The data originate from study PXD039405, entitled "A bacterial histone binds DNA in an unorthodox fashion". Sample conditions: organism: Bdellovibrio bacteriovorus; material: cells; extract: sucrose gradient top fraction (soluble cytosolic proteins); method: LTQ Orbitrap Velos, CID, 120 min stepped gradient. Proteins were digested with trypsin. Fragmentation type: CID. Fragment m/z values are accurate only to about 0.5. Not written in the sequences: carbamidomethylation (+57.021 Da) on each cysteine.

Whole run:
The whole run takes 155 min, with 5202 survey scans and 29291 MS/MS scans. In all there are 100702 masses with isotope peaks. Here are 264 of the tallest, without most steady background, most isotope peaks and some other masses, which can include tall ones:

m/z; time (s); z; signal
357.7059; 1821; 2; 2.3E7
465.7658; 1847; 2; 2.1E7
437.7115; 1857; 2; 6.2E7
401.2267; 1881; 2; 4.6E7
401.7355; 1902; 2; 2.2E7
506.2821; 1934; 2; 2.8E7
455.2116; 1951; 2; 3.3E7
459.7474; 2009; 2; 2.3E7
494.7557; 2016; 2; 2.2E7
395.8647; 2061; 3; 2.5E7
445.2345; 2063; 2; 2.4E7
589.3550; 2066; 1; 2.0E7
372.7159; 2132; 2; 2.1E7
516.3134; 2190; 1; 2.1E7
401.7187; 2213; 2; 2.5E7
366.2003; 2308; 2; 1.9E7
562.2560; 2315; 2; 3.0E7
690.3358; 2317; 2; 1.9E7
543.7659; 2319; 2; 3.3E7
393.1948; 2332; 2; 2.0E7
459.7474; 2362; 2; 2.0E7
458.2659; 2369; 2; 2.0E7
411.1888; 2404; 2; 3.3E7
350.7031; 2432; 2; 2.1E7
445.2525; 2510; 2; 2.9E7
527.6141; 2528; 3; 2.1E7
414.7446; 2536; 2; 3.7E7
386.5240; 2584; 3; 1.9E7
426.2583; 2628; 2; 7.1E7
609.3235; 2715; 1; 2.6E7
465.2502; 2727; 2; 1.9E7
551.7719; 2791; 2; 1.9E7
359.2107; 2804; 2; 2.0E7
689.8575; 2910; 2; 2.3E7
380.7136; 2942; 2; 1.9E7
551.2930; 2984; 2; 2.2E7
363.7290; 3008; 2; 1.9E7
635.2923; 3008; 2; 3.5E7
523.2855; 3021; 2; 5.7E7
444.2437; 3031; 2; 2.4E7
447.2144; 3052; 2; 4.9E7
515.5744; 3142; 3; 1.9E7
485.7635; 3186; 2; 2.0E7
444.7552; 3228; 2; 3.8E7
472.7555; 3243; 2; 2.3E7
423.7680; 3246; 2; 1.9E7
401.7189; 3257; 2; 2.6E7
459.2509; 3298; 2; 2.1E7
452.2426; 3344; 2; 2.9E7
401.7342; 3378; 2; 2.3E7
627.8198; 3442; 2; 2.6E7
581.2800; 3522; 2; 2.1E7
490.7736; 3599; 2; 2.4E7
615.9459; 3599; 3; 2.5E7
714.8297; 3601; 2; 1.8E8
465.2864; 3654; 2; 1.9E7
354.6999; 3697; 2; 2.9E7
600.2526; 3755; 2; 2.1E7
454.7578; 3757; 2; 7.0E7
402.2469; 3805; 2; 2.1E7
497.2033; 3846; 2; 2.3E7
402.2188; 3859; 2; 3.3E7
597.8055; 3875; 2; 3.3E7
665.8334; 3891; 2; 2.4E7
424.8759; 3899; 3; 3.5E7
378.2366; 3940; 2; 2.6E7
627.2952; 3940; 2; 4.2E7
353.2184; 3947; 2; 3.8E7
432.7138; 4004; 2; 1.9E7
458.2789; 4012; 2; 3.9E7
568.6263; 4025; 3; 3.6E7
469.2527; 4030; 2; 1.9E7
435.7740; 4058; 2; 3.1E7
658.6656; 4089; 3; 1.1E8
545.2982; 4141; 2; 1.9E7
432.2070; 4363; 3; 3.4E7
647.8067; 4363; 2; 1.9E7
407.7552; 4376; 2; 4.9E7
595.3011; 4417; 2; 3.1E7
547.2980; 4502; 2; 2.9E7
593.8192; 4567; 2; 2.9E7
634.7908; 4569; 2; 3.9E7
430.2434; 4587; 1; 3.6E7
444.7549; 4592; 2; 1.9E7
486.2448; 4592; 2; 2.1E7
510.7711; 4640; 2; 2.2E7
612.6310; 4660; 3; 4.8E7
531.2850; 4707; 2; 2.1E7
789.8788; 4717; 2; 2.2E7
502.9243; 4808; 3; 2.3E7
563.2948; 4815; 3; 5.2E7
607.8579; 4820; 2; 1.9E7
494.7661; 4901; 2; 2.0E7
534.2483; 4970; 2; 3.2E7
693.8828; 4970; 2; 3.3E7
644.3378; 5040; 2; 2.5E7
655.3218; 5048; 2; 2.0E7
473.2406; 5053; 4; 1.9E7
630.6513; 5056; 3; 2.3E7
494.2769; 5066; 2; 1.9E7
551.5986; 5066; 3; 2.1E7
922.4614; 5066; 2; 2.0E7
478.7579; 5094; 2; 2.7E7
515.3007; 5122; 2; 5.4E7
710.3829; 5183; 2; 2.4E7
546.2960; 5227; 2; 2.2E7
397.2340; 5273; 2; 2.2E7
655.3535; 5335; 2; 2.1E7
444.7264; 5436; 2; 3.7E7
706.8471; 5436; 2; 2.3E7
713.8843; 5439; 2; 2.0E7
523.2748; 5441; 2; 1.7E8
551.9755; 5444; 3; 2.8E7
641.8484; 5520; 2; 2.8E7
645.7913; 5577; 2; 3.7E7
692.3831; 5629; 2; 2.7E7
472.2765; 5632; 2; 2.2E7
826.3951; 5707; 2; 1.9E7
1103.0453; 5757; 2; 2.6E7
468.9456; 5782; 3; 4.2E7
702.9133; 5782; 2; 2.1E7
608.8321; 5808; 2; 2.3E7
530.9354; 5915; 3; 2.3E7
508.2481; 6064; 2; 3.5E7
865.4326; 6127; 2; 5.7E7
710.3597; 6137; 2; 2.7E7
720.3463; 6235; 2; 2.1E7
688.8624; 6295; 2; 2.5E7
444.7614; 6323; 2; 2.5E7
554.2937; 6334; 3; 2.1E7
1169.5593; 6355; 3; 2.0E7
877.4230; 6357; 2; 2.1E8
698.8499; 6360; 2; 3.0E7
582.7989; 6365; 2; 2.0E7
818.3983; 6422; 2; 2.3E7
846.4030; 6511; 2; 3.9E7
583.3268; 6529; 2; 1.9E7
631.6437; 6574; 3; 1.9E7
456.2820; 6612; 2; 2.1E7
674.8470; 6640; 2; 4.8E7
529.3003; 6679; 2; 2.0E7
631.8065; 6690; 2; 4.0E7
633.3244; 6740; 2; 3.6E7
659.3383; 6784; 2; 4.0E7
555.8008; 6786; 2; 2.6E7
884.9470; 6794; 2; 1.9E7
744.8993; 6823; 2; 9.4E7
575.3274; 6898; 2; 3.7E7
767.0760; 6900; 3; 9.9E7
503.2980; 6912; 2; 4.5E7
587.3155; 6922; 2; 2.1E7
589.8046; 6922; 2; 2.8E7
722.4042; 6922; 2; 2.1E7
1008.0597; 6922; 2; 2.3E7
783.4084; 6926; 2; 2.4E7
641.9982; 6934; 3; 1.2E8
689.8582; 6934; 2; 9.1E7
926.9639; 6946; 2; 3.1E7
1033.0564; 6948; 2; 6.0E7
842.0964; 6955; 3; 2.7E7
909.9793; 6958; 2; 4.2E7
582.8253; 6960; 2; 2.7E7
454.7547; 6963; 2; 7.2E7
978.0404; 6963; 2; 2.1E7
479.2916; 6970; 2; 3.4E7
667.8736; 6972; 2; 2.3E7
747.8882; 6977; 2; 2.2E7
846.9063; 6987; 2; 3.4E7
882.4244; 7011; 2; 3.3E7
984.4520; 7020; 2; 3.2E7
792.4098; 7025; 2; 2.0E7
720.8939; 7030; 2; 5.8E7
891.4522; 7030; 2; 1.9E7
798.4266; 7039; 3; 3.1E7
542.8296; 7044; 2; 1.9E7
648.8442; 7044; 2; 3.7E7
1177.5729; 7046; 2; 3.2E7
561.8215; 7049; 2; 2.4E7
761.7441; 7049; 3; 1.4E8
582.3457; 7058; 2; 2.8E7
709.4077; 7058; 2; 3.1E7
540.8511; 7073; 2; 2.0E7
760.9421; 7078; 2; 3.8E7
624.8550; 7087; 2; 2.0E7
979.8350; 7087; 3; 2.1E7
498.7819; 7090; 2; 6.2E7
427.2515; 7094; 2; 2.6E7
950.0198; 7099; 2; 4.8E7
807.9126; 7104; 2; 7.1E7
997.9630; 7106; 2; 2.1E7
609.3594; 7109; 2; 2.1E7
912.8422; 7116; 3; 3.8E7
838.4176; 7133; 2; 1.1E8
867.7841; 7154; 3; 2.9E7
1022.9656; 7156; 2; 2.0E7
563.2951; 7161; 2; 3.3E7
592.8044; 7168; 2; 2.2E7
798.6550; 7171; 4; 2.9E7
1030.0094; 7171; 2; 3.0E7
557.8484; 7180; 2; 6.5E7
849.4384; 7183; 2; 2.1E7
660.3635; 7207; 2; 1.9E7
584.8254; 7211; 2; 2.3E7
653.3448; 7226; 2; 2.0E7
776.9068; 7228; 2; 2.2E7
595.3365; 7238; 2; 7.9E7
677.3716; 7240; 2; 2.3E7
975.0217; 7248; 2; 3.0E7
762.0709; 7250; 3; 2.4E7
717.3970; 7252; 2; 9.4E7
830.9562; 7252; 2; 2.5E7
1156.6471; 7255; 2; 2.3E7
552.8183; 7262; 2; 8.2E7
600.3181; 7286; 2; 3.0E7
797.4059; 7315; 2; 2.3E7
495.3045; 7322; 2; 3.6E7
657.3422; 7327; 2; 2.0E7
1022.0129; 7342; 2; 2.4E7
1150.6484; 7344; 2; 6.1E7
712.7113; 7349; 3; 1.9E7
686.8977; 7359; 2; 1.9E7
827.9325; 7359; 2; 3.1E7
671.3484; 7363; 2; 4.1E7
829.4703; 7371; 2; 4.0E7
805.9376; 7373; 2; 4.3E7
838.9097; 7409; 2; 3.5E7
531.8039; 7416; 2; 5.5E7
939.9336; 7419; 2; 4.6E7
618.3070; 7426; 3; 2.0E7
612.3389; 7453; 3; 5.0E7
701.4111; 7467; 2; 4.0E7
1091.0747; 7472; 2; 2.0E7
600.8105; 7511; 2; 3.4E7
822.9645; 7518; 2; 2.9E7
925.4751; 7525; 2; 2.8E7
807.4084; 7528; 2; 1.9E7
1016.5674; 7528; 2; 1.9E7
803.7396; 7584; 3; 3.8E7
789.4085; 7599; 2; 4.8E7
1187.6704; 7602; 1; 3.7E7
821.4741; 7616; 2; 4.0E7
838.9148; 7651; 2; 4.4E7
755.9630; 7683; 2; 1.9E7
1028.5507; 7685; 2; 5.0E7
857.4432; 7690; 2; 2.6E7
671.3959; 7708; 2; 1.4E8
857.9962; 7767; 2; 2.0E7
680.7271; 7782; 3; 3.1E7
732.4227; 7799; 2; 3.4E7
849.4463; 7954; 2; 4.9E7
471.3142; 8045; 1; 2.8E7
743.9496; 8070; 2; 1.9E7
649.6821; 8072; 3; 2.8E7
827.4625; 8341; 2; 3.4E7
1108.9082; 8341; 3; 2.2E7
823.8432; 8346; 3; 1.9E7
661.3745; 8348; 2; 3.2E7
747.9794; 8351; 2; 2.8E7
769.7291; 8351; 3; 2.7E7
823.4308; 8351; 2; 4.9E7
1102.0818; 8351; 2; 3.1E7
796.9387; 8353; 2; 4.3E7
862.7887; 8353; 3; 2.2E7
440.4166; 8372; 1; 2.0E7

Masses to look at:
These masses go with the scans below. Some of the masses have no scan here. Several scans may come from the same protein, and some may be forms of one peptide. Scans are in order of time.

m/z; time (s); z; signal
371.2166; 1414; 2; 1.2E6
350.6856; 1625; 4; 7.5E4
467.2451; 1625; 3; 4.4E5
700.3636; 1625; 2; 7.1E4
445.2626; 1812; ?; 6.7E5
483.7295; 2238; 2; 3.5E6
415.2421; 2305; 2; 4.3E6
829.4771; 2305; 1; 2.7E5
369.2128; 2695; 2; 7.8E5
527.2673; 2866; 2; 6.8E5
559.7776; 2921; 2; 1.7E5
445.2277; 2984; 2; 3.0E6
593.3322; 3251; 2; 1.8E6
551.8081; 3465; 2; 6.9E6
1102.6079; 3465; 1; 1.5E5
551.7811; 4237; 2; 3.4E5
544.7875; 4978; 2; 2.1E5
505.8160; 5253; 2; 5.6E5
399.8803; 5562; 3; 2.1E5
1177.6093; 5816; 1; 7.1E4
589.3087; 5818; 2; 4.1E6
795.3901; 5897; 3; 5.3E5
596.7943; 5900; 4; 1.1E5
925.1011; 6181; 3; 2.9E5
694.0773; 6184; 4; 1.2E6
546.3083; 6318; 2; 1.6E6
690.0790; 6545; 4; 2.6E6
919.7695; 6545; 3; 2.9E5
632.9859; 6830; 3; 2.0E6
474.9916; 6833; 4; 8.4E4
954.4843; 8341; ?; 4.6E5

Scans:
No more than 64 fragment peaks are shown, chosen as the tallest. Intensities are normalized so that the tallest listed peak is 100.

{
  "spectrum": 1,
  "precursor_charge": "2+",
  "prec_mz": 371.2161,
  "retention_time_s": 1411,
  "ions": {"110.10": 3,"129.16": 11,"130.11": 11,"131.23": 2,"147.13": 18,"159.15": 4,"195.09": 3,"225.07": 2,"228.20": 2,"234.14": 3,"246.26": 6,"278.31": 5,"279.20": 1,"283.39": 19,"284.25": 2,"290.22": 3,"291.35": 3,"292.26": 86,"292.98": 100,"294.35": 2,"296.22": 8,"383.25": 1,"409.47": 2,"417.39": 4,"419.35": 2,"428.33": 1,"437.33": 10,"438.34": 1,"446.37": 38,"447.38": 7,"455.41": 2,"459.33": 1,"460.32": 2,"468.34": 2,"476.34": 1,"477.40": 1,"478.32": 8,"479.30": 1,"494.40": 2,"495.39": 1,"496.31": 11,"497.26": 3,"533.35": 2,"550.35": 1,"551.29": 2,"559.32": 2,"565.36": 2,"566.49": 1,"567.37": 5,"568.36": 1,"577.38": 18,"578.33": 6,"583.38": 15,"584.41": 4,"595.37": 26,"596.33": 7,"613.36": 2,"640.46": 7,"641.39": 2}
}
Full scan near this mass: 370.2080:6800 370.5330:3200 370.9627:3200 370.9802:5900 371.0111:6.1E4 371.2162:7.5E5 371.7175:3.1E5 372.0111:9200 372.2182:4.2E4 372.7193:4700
Plausible peptides:
1) TGHSLVK | near certain
Source protein: Pmm protein (pmm, Q6MRQ8)
Identified fragments: {"292.26": "y5^2+", "446.37": "y4", "595.37": "b6", "283.39": "y5-18^2+", "577.38": "b6-18", "147.13": "y1", "583.38": "y5", "130.11": "y1-17", "129.16": "y1-18", "496.31": "b5", "296.22": "b3", "478.32": "b5-18", "596.33": "b6 isotope", "447.38": "y4 isotope", "640.46": "y6", "246.26": "y2", "578.33": "b6-18 isotope", "278.31": "b3-18", "567.37": "a6", "584.41": "y5 isotope", "159.15": "b2", "110.10": "immonium H", "497.26": "b5 isotope", "641.39": "y6 isotope", "479.30": "b5-18 isotope"}

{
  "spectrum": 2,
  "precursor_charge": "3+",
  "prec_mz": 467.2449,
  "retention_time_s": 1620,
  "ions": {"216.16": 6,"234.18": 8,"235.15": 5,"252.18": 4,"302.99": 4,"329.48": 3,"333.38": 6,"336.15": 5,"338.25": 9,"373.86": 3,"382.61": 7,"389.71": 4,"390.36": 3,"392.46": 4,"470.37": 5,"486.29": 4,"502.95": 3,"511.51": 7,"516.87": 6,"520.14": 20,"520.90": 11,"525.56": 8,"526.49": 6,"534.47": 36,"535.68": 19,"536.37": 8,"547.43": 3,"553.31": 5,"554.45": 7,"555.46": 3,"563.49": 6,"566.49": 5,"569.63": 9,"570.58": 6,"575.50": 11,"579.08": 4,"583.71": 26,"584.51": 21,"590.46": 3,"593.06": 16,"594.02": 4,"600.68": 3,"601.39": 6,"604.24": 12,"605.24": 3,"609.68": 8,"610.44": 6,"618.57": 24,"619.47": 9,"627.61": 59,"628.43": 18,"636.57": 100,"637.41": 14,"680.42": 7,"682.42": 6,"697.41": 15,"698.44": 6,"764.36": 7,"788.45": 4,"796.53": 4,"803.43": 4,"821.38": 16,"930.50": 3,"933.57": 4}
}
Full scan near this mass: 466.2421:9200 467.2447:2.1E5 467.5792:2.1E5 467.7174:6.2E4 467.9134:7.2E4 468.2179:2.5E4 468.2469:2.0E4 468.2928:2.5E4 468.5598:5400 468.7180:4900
Plausible peptides:
1) GASNHHVNLHVSK | near certain
Source protein: Putative molybdopterin oxidoreductase (Bd1612, Q6MML5)
Identified fragments: {"636.57": "y11^2+", "627.61": "b12^2+", "534.47": "b10^2+", "618.57": "b12-18^2+", "593.06": "y10^2+", "697.41": "y6", "604.24": "b6", "234.18": "y2", "698.44": "y6 isotope", "333.38": "y3", "470.37": "y4", "796.53": "y7", "933.57": "y8", "605.24": "b6 isotope", "930.50": "b9"}

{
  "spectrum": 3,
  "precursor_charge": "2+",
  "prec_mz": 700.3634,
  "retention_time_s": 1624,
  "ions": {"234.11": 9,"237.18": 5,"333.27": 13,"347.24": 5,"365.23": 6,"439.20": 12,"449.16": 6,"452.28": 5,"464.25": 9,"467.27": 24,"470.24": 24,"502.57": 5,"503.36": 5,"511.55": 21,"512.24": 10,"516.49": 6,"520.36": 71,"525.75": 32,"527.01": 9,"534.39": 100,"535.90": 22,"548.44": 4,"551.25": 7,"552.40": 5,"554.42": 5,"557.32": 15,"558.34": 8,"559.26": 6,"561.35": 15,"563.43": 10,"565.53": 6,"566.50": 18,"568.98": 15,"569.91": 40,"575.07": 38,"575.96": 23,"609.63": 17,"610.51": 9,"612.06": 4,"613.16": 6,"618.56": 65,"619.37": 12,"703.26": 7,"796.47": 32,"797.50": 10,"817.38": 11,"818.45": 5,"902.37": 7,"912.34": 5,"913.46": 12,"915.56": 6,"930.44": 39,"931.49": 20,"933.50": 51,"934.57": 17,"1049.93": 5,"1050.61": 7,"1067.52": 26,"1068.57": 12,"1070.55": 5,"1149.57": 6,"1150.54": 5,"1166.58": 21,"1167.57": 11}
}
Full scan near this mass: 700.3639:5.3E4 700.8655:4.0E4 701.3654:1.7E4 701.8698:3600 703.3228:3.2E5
The same neutral mass as scan 2, in a different charge state and at about the same time. The peaks in common include scan 2's b9, b10^2+, y2, y3, y4, y7 and y8.
Plausible peptides:
1) GASNHHVNLHVSK | near certain
Source protein: Putative molybdopterin oxidoreductase (Bd1612, Q6MML5)
Identified fragments: {"534.39": "b10^2+", "933.50": "y8", "930.44": "b9", "796.47": "y7", "1067.52": "b10", "467.27": "b5 or y8^2+", "470.24": "y4", "535.90": "y9^2+", "1166.58": "b11", "931.49": "b9 isotope", "934.57": "y8 isotope", "333.27": "y3", "1068.57": "b10 isotope", "439.20": "a5", "913.46": "b9-17", "817.38": "b8", "797.50": "y7 isotope", "527.01": "y9-18^2+", "234.11": "y2", "1050.61": "b10-17", "703.26": "b7", "902.37": "a9", "449.16": "b5-18", "915.56": "y8-18", "1149.57": "b11-17", "452.28": "y4-18", "818.45": "b8 isotope", "1150.54": "b11-17 isotope", "1070.55": "y9"}

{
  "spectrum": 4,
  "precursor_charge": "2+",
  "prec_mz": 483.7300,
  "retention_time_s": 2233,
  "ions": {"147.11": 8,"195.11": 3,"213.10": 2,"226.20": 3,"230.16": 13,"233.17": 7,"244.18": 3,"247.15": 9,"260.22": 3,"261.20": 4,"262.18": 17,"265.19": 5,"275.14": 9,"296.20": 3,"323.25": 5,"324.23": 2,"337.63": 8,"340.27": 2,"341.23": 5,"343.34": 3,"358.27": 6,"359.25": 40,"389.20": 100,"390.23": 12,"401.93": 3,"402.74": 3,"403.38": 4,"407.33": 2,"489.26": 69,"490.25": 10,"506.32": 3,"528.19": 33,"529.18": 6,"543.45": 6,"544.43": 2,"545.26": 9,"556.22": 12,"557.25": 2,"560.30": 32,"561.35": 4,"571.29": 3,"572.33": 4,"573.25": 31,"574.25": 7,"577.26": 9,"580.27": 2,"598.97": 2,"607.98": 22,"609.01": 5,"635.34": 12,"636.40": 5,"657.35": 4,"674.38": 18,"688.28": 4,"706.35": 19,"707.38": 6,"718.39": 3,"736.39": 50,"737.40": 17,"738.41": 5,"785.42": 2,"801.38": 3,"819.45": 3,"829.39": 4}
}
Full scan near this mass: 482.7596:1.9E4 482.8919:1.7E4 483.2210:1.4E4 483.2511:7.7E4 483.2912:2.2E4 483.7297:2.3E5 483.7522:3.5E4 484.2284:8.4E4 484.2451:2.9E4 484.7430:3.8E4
Plausible peptides:
1) M[Oxidation]IEAFPDK | likely
Source protein: a variant or close relative of Pmm protein (pmm, Q6MRQ8), if the peptide is right
Identified fragments: {"489.26": "y4-17", "359.25": "y3", "560.30": "y5-17", "706.35": "y6", "262.18": "y2", "490.25": "y4-17 isotope", "577.26": "y5", "147.11": "y1", "233.17": "a2", "707.38": "y6 isotope", "341.23": "y3-18", "261.20": "b2", "561.35": "y5-17 isotope", "801.38": "y7-18", "819.45": "y7", "506.32": "y4", "580.27": "a5"}

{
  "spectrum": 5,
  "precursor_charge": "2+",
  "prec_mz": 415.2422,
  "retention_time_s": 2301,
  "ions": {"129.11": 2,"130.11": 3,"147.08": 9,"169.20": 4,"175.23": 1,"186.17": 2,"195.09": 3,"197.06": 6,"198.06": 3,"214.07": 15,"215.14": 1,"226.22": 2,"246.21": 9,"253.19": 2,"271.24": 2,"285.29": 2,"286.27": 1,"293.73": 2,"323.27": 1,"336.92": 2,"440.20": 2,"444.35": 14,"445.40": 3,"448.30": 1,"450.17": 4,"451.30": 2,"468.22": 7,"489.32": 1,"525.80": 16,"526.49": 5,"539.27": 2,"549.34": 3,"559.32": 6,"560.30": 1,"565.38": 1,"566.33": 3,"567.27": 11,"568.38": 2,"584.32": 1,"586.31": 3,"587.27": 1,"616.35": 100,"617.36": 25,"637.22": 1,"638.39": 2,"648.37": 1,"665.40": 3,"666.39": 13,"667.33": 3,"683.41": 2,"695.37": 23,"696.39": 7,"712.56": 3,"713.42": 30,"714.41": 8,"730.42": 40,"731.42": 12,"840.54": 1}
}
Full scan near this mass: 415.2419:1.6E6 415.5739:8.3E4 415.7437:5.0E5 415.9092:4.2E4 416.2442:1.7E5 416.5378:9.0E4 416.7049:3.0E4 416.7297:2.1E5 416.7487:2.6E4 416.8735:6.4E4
Plausible peptides:
1) VNGDVVVK | near certain
Source protein: MaoC family protein (maoC, Q6MPS9)
Identified fragments: {"616.35": "y6", "730.42": "y7", "713.42": "y7-17", "617.36": "y6 isotope", "214.07": "b2", "444.35": "y4", "666.39": "b7-17", "731.42": "y7 isotope", "567.27": "b6-17", "147.08": "y1", "246.21": "y2", "714.41": "y7-17 isotope", "468.22": "b5-17", "559.32": "y5", "197.06": "b2-17", "665.40": "b7-18", "130.11": "y1-17", "445.40": "y4 isotope", "566.33": "b6-18", "667.33": "b7-17 isotope", "568.38": "b6-17 isotope", "683.41": "b7", "253.19": "b3-18", "584.32": "b6", "560.30": "y5 isotope"}

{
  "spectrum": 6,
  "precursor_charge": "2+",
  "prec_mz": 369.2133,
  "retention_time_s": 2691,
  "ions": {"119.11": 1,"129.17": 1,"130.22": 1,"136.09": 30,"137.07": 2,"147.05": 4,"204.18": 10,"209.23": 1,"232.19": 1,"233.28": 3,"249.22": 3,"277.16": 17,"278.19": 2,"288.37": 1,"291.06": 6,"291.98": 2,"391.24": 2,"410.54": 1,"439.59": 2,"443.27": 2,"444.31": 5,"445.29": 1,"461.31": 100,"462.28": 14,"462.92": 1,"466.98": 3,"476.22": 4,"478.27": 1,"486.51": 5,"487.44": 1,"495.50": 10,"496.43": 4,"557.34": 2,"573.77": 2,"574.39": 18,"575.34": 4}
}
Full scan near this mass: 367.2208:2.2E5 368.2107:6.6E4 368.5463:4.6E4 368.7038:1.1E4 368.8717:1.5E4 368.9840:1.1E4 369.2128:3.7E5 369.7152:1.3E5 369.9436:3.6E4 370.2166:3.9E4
Plausible peptides:
1) YISVAGK | toss-up
2) YLVSAGK | long shot
Source protein: DUF4403 family protein (Bd2538, Q6MK73), if the peptide is right
Identified fragments (first sequence): {"461.31": "y5", "574.39": "y6", "277.16": "b2", "462.28": "y5 isotope", "204.18": "y2", "444.31": "y5-17", "575.34": "y6 isotope", "147.05": "y1", "249.22": "a2", "443.27": "y5-18"}

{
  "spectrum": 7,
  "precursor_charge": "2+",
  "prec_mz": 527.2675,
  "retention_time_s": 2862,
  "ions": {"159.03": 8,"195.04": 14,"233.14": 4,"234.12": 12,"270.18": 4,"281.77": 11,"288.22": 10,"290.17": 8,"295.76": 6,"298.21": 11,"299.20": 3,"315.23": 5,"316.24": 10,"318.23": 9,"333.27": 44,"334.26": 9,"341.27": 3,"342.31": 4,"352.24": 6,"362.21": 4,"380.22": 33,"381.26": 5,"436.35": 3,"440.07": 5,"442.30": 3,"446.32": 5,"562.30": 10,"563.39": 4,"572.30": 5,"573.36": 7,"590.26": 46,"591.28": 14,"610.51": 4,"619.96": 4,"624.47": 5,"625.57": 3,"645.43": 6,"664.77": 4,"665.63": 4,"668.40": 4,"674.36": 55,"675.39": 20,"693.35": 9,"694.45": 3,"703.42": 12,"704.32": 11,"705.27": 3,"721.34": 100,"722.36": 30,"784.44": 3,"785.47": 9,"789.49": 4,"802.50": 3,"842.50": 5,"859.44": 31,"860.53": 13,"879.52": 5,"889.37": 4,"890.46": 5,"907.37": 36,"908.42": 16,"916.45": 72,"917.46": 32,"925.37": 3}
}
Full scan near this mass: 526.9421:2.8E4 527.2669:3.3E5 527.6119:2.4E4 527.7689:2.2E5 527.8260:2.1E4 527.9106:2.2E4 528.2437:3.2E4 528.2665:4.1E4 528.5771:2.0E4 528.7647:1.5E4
Plausible peptides:
1) HGGQPIMWK | near certain
Source protein: Pmm protein (pmm, Q6MRQ8)
Identified fragments: {"721.34": "b7", "916.45": "y8", "674.36": "y5", "590.26": "b6", "333.27": "y2", "907.37": "b8", "380.22": "b4", "917.46": "y8 isotope", "859.44": "y7", "722.36": "b7 isotope", "675.39": "y5 isotope", "908.42": "b8 isotope", "195.04": "b2", "591.28": "b6 isotope", "860.53": "y7 isotope", "703.42": "b7-18", "234.12": "b3-18", "316.24": "y2-17", "562.30": "a6", "693.35": "a7", "785.47": "y6-17", "159.03": "immonium W", "573.36": "b6-17", "381.26": "b4 isotope", "315.23": "y2-18", "842.50": "y7-17", "890.46": "b8-17", "572.30": "b6-18", "362.21": "b4-18", "889.37": "b8-18", "802.50": "y6", "784.44": "y6-18"}

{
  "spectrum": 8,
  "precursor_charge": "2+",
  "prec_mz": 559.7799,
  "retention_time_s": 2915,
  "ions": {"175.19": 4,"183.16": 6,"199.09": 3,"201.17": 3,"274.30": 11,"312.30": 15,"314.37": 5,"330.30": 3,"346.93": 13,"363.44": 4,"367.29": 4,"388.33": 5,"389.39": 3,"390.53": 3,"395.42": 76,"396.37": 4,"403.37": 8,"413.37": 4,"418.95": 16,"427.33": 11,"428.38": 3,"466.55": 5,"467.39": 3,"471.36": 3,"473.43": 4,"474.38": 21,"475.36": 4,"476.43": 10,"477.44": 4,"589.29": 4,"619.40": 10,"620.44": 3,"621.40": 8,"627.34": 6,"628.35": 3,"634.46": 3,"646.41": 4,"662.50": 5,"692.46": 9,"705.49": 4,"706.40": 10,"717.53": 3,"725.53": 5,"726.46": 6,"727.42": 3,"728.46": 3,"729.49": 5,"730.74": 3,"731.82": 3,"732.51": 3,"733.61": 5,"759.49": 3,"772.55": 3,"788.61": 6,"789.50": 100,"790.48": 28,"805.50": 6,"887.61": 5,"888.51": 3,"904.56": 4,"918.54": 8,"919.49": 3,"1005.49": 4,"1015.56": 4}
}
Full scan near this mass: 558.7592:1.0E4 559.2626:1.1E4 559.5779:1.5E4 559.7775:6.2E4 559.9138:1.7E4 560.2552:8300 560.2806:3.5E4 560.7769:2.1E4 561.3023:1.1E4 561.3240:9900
Plausible peptides:
1) LSEPAM[Oxidation]AEVR | near certain
Source protein: Putative oligopeptide transport system ATP-binding protein (appD, Q6ML33)
Identified fragments: {"789.50": "y7", "395.42": "y7^2+", "790.48": "y7 isotope", "474.38": "y4", "312.30": "b3-18", "346.93": "y6^2+", "427.33": "b4", "274.30": "y2", "692.46": "y6", "403.37": "y3", "621.40": "y5", "918.54": "y8", "183.16": "b2-18", "627.34": "b6-18", "175.19": "y1", "1005.49": "y9", "475.36": "y4 isotope", "330.30": "b3", "428.38": "b4 isotope", "919.49": "y8 isotope", "201.17": "b2", "772.55": "y7-17", "628.35": "b6-18 isotope"}

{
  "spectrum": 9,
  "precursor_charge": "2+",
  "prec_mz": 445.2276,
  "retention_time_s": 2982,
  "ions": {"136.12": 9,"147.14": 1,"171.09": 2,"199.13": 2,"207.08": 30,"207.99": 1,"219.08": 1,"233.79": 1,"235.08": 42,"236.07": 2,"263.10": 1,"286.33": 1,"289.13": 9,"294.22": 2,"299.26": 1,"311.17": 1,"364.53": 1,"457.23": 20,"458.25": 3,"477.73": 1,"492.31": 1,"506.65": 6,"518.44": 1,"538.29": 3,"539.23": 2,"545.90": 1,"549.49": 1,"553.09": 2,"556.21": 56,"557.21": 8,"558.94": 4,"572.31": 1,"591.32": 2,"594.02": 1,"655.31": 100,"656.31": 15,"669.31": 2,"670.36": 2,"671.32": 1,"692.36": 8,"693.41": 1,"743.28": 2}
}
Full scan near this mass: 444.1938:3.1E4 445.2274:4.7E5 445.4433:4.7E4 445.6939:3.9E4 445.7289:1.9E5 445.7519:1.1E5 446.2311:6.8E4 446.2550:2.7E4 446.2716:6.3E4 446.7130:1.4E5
Plausible peptides:
1) AYVVYM[Oxidation]K | near certain
Source protein: Pmm protein (pmm, Q6MRQ8)
Identified fragments: {"655.31": "y5", "556.21": "y4", "235.08": "b2", "207.08": "a2", "457.23": "y3", "656.31": "y5 isotope", "136.12": "immonium Y", "557.21": "y4 isotope", "458.25": "y3 isotope", "538.29": "y4-18", "743.28": "b6"}

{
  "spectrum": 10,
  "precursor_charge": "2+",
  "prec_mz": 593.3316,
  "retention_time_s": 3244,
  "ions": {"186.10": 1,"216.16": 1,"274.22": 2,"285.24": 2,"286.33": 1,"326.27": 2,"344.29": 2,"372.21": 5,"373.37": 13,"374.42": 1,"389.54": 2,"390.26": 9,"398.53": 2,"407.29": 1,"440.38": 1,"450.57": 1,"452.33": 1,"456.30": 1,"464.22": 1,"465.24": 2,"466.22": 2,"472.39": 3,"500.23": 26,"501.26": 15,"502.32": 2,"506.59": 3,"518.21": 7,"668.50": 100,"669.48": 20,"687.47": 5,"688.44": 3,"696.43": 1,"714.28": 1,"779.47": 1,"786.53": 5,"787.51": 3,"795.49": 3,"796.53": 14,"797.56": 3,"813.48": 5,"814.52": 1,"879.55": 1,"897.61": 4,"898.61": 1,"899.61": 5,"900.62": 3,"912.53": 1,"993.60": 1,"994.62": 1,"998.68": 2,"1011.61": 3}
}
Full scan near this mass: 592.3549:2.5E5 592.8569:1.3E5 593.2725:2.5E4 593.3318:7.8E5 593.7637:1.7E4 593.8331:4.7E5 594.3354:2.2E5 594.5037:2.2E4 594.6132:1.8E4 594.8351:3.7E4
Plausible peptides:
1) SSNTQPVVVVR | near certain
Source protein: Pmm protein (pmm, Q6MRQ8)
Identified fragments: {"668.50": "y6", "500.23": "b5-18", "669.48": "y6 isotope", "796.53": "y7", "373.37": "y3", "390.26": "b4", "518.21": "b5", "813.48": "b8", "372.21": "b4-18", "897.61": "y8", "797.56": "y7 isotope", "472.39": "y4", "506.59": "y9^2+", "795.49": "b8-18", "274.22": "y2", "898.61": "y8 isotope", "374.42": "y3 isotope", "814.52": "b8 isotope"}

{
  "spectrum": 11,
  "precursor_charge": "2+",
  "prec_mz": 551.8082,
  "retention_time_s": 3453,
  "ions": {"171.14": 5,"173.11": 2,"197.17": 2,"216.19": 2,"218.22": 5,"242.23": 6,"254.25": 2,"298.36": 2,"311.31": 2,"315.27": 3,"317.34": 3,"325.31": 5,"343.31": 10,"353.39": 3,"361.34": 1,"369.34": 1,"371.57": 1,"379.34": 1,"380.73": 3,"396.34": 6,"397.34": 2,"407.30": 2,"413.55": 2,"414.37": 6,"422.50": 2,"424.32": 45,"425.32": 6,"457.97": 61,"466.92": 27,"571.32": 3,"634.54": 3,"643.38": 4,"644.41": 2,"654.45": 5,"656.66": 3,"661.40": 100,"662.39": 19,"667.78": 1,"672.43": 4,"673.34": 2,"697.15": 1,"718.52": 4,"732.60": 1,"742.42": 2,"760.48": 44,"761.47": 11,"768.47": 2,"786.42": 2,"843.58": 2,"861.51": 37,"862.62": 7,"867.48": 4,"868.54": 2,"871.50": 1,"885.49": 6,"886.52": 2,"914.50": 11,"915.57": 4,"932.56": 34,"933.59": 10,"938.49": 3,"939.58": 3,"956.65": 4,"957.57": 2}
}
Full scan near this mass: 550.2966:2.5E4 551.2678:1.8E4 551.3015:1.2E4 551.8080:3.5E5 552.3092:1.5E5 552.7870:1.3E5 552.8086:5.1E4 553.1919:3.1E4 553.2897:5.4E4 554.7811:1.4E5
Plausible peptides:
1) GIATVETNVAK | near certain
Source protein: MaoC family protein (maoC, Q6MPS9)
Identified fragments: {"661.40": "y6", "457.97": "y9-18^2+", "424.32": "b5-18", "760.48": "y7", "861.51": "y8", "932.56": "y9", "466.92": "y9^2+", "662.39": "y6 isotope", "914.50": "y9-18", "761.47": "y7 isotope", "343.31": "b4", "933.59": "y9 isotope", "862.62": "y8 isotope", "242.23": "b3", "425.32": "b5-18 isotope", "885.49": "b9", "171.14": "b2", "325.31": "b4-18", "218.22": "y2", "654.45": "b7-18", "643.38": "y6-18", "672.43": "b7", "956.65": "b10", "867.48": "b9-18", "571.32": "b6", "315.27": "a4", "380.73": "y7^2+", "938.49": "b10-18", "317.34": "y3", "768.47": "b8-18", "843.58": "y8-18", "786.42": "b8", "742.42": "y7-18", "957.57": "b10 isotope", "673.34": "b7 isotope", "886.52": "b9 isotope"}

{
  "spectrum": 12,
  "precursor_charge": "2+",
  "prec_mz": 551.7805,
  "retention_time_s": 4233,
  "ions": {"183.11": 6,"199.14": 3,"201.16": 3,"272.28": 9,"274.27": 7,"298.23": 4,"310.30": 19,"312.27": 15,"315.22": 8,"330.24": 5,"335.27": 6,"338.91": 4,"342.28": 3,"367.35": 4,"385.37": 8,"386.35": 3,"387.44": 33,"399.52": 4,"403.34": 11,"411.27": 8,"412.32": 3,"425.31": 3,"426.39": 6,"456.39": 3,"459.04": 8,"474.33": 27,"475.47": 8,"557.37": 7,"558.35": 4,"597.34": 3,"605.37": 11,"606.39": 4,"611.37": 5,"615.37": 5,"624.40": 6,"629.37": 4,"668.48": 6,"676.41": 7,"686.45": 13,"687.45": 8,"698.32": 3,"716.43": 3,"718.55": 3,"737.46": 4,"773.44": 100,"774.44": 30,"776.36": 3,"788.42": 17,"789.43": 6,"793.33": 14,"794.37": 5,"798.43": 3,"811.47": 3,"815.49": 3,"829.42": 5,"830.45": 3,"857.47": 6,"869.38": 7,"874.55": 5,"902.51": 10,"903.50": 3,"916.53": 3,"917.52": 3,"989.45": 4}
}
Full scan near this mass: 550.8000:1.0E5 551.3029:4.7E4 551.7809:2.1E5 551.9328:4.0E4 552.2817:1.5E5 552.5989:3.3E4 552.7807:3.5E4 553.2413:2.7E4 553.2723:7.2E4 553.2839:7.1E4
Relative to scan 8, this peptide measures about 16.00 Da lighter. Recurring here: scan 8's b2, b3, y2, y3 and y4. Shifted by that mass, divided by the ion's charge: that scan's y5 to 605.37, y6 to 676.41, y7 to 773.44, y7^2+ to 387.44, y8 to 902.51.
Plausible peptides:
1) LSEPAMAEVR | near certain
Source protein: Putative oligopeptide transport system ATP-binding protein (appD, Q6ML33)
Identified fragments: {"773.44": "y7", "387.44": "y7^2+", "774.44": "y7 isotope", "474.33": "y4", "312.27": "b3-18", "403.34": "y3", "605.37": "y5", "902.51": "y8", "385.37": "y3-18", "475.47": "y4 isotope", "676.41": "y6", "274.27": "y2", "183.11": "b2-18", "611.37": "b6-18", "829.42": "b8", "330.24": "b3", "629.37": "b6", "989.45": "y9", "606.39": "y5 isotope", "811.47": "b8-18", "903.50": "y8 isotope", "456.39": "y4-18", "201.16": "b2", "830.45": "b8 isotope"}

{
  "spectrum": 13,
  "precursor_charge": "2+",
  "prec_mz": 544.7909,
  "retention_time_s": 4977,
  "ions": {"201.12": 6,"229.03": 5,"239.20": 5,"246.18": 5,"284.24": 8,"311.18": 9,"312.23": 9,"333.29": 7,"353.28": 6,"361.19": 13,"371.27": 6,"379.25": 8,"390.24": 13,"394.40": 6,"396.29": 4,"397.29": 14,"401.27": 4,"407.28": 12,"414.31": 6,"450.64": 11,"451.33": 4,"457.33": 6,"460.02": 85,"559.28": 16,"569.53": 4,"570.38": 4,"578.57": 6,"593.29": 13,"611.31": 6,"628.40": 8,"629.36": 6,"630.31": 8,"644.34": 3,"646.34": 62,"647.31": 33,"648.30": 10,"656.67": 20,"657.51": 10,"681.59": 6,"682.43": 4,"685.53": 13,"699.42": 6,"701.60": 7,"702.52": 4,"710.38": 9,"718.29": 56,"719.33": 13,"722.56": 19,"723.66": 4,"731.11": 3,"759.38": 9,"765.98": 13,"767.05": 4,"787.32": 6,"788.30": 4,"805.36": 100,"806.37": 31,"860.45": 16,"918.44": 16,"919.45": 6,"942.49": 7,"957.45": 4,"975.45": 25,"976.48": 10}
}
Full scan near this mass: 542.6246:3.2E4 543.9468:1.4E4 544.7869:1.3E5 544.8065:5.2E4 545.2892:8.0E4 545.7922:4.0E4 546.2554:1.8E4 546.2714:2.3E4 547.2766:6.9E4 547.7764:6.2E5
Plausible peptides:
1) LGLSAQEGWK | near certain
Source protein: Uncharacterized protein (Bd3066, Q6MIT2)
Identified fragments: {"805.36": "y7", "460.02": "y8^2+", "718.29": "y6", "647.31": "y5", "806.37": "y7 isotope", "975.45": "y9", "918.44": "y8", "719.33": "y6 isotope", "390.24": "y3", "976.48": "y9 isotope", "648.30": "y5 isotope", "630.31": "y5-17", "284.24": "b3", "333.29": "y2", "942.49": "b9", "371.27": "b4", "787.32": "y7-18", "353.28": "b4-18", "699.42": "b7", "919.45": "y8 isotope", "957.45": "y9-18"}

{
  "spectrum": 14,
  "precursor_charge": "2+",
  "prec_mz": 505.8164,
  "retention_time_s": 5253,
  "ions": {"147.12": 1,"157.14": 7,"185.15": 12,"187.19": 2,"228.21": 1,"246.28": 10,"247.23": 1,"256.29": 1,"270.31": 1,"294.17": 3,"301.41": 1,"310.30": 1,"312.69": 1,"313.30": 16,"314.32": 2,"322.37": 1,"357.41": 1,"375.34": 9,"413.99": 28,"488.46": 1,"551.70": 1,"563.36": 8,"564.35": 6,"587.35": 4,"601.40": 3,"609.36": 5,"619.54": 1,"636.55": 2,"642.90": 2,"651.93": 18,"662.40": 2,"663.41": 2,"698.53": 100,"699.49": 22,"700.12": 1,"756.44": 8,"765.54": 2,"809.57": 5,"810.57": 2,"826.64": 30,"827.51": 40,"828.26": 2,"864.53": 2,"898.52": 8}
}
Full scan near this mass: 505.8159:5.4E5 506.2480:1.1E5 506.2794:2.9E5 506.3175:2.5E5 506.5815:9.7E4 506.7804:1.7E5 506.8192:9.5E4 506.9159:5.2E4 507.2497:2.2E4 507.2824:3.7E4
Plausible peptides:
1) AIQPILEVK | near certain
Source protein: Putative oligopeptide transport system ATP-binding protein (appD, Q6ML33)
Identified fragments: {"698.53": "y6", "826.64": "y7", "413.99": "y7^2+", "699.49": "y6 isotope", "313.30": "b3", "185.15": "b2", "246.28": "y2", "375.34": "y3", "157.14": "a2", "809.57": "y7-17", "601.40": "y5", "636.55": "b6", "864.53": "b8", "765.54": "b7", "810.57": "y7-17 isotope"}

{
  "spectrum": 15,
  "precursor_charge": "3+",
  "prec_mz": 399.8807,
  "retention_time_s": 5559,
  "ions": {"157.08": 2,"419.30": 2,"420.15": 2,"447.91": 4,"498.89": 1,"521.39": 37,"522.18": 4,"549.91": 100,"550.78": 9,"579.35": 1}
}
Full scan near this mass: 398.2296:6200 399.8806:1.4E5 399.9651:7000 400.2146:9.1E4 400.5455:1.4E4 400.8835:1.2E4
Plausible peptides:
1) VGFDLSFERK | near certain
Source protein: Uncharacterized protein (Bd0871, Q6MPI2)
Identified fragments: {"549.91": "y9^2+", "521.39": "y8^2+", "447.91": "y7^2+", "157.08": "b2", "419.30": "b4", "579.35": "y4"}

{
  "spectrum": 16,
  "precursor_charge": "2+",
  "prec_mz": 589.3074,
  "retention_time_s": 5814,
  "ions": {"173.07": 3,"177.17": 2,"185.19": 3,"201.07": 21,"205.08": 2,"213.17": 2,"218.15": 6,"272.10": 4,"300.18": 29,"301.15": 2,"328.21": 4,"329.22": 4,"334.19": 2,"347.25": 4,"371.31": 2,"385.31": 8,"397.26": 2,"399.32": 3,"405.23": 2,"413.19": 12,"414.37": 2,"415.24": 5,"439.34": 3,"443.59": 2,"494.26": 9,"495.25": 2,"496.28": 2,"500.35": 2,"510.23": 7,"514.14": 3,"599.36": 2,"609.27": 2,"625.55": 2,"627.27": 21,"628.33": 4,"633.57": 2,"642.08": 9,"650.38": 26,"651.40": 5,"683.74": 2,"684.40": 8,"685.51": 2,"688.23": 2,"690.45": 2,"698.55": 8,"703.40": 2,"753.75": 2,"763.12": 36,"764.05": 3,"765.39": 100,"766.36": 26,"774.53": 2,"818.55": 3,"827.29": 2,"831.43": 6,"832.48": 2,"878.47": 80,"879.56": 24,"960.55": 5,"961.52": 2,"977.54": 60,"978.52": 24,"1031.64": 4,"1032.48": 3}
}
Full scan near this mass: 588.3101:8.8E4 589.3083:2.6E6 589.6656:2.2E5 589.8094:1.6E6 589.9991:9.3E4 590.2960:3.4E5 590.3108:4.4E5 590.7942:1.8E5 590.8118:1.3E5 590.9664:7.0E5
Plausible peptides:
1) AEVIDVGFEAK | near certain
Source protein: MaoC family protein (maoC, Q6MPS9)
Identified fragments: {"765.39": "y7", "878.47": "y8", "977.54": "y9", "300.18": "b3", "650.38": "y6", "766.36": "y7 isotope", "879.56": "y8 isotope", "978.52": "y9 isotope", "201.07": "b2", "627.27": "b6", "413.19": "b4", "494.26": "y4", "385.31": "a4", "684.40": "b7", "510.23": "b5-18", "831.43": "b8", "218.15": "y2", "651.40": "y6 isotope", "347.25": "y3", "329.22": "y3-18", "1031.64": "b10", "628.33": "b6 isotope", "272.10": "a3", "173.07": "a2", "1032.48": "b10 isotope", "599.36": "a6", "609.27": "b6-18", "495.25": "y4 isotope", "685.51": "b7 isotope", "414.37": "b4 isotope", "832.48": "b8 isotope"}

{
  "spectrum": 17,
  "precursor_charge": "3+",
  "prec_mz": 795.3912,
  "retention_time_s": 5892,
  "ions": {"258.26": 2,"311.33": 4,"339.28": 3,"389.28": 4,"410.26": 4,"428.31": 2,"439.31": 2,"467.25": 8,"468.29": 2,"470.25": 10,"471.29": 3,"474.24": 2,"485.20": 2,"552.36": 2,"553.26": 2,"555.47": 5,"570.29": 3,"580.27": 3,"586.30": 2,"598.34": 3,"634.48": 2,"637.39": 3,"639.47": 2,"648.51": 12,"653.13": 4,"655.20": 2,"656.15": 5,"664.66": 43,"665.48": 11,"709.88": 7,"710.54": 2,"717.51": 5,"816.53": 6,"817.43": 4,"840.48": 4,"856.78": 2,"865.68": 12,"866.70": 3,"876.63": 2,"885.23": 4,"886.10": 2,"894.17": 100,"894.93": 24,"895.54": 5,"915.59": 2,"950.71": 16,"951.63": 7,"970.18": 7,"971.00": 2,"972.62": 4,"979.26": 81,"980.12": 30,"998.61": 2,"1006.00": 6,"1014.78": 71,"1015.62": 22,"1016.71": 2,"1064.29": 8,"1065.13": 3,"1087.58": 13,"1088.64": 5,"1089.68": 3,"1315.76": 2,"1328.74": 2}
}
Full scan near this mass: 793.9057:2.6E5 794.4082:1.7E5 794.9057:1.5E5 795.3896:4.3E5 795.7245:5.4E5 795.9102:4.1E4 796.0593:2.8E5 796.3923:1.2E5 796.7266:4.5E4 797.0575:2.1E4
Plausible peptides:
1) EGAVAGIGFDGDADRIGVVDHTGR | very likely
Source protein: Pmm protein (pmm, Q6MRQ8)
Identified fragments: {"894.17": "y17^2+", "979.26": "y19^2+", "1014.78": "y20^2+", "950.71": "y18^2+", "648.51": "y12^2+", "865.68": "y16^2+", "470.25": "y4", "1064.29": "y21^2+", "467.25": "b6-18", "709.88": "y21^3+", "555.47": "y10^2+", "840.48": "y8", "410.26": "b5-18", "598.34": "b7", "570.29": "a7", "637.39": "b8-18", "580.27": "b7-18", "339.28": "b4-18", "471.29": "y4 isotope", "468.29": "b6-18 isotope", "655.20": "b8", "485.20": "b6"}

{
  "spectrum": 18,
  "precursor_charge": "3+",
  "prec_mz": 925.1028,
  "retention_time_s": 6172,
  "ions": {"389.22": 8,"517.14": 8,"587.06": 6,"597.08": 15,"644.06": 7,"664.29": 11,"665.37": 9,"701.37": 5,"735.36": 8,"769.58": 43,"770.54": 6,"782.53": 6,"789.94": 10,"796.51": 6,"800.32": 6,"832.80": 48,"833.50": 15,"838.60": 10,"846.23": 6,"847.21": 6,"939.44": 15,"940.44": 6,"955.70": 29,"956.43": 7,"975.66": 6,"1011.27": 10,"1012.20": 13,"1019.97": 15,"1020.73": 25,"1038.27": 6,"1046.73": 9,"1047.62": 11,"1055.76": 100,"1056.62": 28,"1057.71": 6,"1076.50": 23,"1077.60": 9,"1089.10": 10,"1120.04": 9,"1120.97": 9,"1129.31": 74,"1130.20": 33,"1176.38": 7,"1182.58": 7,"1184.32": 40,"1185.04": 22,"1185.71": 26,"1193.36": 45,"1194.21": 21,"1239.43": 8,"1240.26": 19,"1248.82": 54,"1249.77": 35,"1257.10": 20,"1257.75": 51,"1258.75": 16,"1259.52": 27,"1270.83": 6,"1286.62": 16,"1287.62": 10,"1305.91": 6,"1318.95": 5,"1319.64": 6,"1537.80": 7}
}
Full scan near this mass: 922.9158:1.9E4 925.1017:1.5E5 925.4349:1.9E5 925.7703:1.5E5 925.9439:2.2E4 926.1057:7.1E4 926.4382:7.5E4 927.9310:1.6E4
Plausible peptides:
1) M[Oxidation]IQQFAELSGDHNPIHLNDEYASK | near certain
Source protein: MaoC family protein (maoC, Q6MPS9)
Identified fragments: {"1055.76": "y19^2+", "1129.31": "y20^2+", "1193.36": "y21^2+", "769.58": "y13^2+", "955.70": "y17^2+", "1076.50": "y9", "1257.10": "y22^2+", "1286.62": "y11", "1019.97": "y18^2+", "597.08": "y5", "939.44": "y8", "664.29": "b5", "1089.10": "b19^2+", "1287.62": "y11 isotope", "838.60": "y22^3+", "1120.04": "y20-18^2+", "1077.60": "y9 isotope", "735.36": "b6", "517.14": "b4", "389.22": "b3", "1537.80": "y13", "940.44": "y8 isotope", "1270.83": "b22^2+"}

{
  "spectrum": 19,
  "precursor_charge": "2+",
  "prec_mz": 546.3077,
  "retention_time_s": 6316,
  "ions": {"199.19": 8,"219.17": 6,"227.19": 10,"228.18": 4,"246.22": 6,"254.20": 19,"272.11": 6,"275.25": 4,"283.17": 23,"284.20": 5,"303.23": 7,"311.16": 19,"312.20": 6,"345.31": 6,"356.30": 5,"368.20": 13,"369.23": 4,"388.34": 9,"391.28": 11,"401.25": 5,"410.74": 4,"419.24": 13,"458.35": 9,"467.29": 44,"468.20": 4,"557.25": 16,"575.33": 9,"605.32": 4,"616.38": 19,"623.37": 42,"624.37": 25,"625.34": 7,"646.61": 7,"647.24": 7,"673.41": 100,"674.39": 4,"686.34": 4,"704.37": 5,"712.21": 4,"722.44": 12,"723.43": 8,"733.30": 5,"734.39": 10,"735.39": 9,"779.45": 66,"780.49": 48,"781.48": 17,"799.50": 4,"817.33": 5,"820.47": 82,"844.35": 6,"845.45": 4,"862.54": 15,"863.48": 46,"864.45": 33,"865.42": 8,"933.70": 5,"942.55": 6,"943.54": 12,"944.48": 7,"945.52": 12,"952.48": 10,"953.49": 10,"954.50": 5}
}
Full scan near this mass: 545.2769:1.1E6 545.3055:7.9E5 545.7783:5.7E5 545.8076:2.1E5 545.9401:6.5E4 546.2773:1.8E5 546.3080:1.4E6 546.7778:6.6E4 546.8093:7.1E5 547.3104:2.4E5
Plausible peptides:
1) GTIFGVEIQK | near certain
Source protein: Pmm protein (pmm, Q6MRQ8)
Identified fragments: {"673.41": "y6", "820.47": "y7", "467.29": "y8^2+", "616.38": "y5", "254.20": "b3-18", "557.25": "b6-18", "419.24": "b4", "945.52": "b9", "391.28": "a4", "458.35": "y8-18^2+ or b5-18", "388.34": "y3", "575.33": "b6", "272.11": "b3", "704.37": "b7", "817.33": "b8", "933.70": "y8", "401.25": "b4-18", "674.39": "y6 isotope", "275.25": "y2", "799.50": "b8-18", "410.74": "y7^2+", "686.34": "b7-18"}

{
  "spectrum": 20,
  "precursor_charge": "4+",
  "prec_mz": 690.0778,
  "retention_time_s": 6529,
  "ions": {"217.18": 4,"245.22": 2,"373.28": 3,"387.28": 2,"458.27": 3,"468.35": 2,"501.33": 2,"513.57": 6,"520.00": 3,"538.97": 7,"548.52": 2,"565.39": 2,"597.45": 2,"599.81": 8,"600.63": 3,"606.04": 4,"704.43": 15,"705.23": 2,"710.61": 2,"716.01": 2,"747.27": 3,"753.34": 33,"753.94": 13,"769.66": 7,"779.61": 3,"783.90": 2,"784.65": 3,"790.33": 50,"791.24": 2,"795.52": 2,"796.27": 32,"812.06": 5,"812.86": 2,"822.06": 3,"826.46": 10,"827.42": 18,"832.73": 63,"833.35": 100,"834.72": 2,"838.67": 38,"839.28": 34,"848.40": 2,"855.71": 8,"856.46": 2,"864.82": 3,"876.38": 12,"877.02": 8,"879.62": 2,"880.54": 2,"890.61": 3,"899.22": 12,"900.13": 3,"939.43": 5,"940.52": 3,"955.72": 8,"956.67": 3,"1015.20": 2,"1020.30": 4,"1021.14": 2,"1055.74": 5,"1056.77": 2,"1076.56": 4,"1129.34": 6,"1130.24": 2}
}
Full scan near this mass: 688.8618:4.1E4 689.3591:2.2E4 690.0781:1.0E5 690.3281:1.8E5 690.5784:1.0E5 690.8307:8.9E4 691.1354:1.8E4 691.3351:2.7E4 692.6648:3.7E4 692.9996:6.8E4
Against scan 18, the neutral mass is about 16.00 Da lighter. Recurring here: that scan's y5, y8, y9, y13^2+, y17^2+, y19^2+ and y22^3+. Moved by the same mass: scan 18's b3 to 373.28, b4 to 501.33.
Plausible peptides:
1) MIQQFAELSGDHNPIHLNDEYASK | near certain
Source protein: MaoC family protein (maoC, Q6MPS9)
Identified fragments: {"838.67": "y22^3+", "753.34": "y20^3+", "704.43": "y19^3+", "876.38": "y23^3+", "899.22": "y16^2+", "826.46": "y7", "955.72": "y17^2+", "769.66": "y13^2+", "939.43": "y8", "1055.74": "y19^2+", "1076.56": "y9", "940.52": "y8 isotope", "373.28": "b3", "597.45": "y5", "245.22": "b2", "848.40": "b7", "501.33": "b4"}

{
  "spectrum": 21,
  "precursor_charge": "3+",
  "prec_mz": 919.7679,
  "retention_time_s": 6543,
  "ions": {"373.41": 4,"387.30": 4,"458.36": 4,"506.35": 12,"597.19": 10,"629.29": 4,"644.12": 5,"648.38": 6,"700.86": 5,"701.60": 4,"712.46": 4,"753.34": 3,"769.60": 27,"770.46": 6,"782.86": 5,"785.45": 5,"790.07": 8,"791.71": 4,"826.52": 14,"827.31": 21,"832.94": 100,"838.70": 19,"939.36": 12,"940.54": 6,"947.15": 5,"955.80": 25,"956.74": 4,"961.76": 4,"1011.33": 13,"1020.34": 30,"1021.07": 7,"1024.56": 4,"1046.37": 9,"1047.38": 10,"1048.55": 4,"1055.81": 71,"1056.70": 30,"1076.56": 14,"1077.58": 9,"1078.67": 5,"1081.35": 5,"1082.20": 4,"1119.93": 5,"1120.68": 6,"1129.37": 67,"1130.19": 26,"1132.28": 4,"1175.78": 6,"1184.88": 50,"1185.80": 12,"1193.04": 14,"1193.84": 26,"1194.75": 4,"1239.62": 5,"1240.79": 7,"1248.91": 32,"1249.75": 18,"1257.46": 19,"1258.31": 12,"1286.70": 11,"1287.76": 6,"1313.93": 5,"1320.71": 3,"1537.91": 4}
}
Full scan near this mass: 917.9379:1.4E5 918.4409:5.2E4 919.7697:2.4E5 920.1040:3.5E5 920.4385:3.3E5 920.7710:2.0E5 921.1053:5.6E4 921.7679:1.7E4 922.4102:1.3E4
Same neutral mass as scan 20, at another charge and at about the same time. The peaks in common include scan 20's y5, y7, y8, y9, y13^2+, y17^2+, y19^2+ and y22^3+.
Plausible peptides:
1) MIQQFAELSGDHNPIHLNDEYASK | near certain
Source protein: MaoC family protein (maoC, Q6MPS9)
Identified fragments: {"1055.81": "y19^2+", "1129.37": "y20^2+", "1020.34": "y18^2+", "769.60": "y13^2+", "955.80": "y17^2+", "827.31": "y14^2+", "1257.46": "y22^2+", "838.70": "y22^3+", "1193.04": "y21^2+", "1076.56": "y9", "826.52": "y7", "1011.33": "y18-18^2+ or y18-17^2+", "939.36": "y8", "1286.70": "y11", "597.19": "y5", "1077.58": "y9 isotope", "1287.76": "y11 isotope", "648.38": "b5", "940.54": "y8 isotope", "700.86": "y12^2+", "1313.93": "y23^2+", "1081.35": "b19^2+", "712.46": "y6", "373.41": "b3", "1537.91": "y13"}

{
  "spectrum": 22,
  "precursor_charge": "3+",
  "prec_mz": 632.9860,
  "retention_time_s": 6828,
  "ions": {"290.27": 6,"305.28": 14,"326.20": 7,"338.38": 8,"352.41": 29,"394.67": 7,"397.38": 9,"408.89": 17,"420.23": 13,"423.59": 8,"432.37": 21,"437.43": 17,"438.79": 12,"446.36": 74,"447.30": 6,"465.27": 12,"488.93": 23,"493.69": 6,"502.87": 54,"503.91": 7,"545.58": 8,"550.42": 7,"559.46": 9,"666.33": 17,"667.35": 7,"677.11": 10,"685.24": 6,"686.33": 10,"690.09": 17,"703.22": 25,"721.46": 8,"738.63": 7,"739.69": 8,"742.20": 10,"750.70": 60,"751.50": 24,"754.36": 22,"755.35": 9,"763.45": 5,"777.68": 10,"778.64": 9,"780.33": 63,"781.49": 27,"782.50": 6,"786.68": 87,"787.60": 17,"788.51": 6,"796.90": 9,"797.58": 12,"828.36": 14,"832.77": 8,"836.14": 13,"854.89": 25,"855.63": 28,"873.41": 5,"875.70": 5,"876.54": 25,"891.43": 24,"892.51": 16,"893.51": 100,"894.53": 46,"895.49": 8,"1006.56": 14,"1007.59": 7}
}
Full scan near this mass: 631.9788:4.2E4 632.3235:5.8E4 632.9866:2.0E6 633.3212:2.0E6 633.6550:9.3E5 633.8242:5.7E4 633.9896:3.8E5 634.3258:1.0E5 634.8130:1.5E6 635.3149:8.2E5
Plausible peptides:
1) STHAELDHILNFVDASK | near certain
Source protein: Uncharacterized protein (Bd0871, Q6MPI2)
Identified fragments: {"893.51": "y8", "786.68": "y14^2+", "446.36": "b8^2+", "780.33": "y7", "750.70": "y13^2+", "502.87": "b9^2+", "894.53": "y8 isotope", "781.49": "y7 isotope", "854.89": "y15^2+", "891.43": "b8", "754.36": "b7", "690.09": "b12^2+", "666.33": "y6", "437.43": "b8-18^2+", "892.51": "b8 isotope", "1006.56": "y9", "305.28": "y3", "420.23": "y4", "686.33": "y12^2+", "755.35": "b7 isotope", "796.90": "b14^2+", "559.46": "b10^2+", "739.69": "b13^2+", "326.20": "b3", "1007.59": "y9 isotope", "550.42": "b10-18^2+", "667.35": "y6 isotope", "873.41": "b8-18", "763.45": "y7-17"}

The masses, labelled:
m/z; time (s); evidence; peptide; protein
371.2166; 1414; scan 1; TGHSLVK; pmm
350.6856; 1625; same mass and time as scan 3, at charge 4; GASNHHVNLHVSK; Putative molybdopterin oxidoreductase (Q6MML5)
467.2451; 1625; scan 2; GASNHHVNLHVSK; Putative molybdopterin oxidoreductase (Q6MML5)
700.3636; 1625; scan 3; GASNHHVNLHVSK; Putative molybdopterin oxidoreductase (Q6MML5)
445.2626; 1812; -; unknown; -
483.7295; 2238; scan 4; M[Oxidation]IEAFPDK (uncertain); a variant or close relative of pmm, if the peptide is right
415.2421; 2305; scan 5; VNGDVVVK; maoC
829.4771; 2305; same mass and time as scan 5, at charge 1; VNGDVVVK; maoC
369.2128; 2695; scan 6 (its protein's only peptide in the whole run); YISVAGK (uncertain); DUF4403 family protein (Q6MK73), if the peptide is right (rests on one peptide)
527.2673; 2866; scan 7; HGGQPIMWK; pmm
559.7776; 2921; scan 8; LSEPAM[Oxidation]AEVR; appD
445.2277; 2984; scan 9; AYVVYM[Oxidation]K; pmm
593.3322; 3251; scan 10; SSNTQPVVVVR; pmm
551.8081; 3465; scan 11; GIATVETNVAK; maoC
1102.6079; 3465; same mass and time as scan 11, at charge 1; GIATVETNVAK; maoC
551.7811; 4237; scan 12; LSEPAMAEVR; appD
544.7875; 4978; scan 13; LGLSAQEGWK; Uncharacterized protein (Q6MIT2)
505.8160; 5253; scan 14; AIQPILEVK; appD
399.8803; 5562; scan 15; VGFDLSFERK; Uncharacterized protein (Q6MPI2)
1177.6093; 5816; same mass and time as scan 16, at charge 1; AEVIDVGFEAK; maoC
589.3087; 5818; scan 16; AEVIDVGFEAK; maoC
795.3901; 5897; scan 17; EGAVAGIGFDGDADRIGVVDHTGR; pmm
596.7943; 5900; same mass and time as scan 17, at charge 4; EGAVAGIGFDGDADRIGVVDHTGR; pmm
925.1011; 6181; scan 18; M[Oxidation]IQQFAELSGDHNPIHLNDEYASK; maoC
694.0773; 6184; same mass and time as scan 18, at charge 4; M[Oxidation]IQQFAELSGDHNPIHLNDEYASK; maoC
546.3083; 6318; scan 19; GTIFGVEIQK; pmm
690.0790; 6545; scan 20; MIQQFAELSGDHNPIHLNDEYASK; maoC
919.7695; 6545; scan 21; MIQQFAELSGDHNPIHLNDEYASK; maoC
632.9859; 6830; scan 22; STHAELDHILNFVDASK; Uncharacterized protein (Q6MPI2)
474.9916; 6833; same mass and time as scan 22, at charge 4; STHAELDHILNFVDASK; Uncharacterized protein (Q6MPI2)
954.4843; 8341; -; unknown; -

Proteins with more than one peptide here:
- Scans 1, 7, 9, 10, 17 and 19: 6 peptides of Pmm protein (pmm, Q6MRQ8). These scans cover residues 31-37, 120-129, 229-252, 293-308 and 421-431 of its 455 residues. Scan 4 may belong here too.
- Scans 5, 11, 16, 18, 20 and 21: 4 peptides of MaoC family protein (maoC, Q6MPS9). These scans cover residues 2-12, 21-44 and 106-124 of its 139 residues.
- Scans 8, 12 and 14: 2 peptides of Putative oligopeptide transport system ATP-binding protein (appD, Q6ML33). These scans cover residues 2-10 and 81-90 of its 322 residues.
- Scans 15 and 22: 2 peptides of Uncharacterized protein (Bd0871, Q6MPI2). These scans cover residues 8-24 and 148-157 of its 171 residues.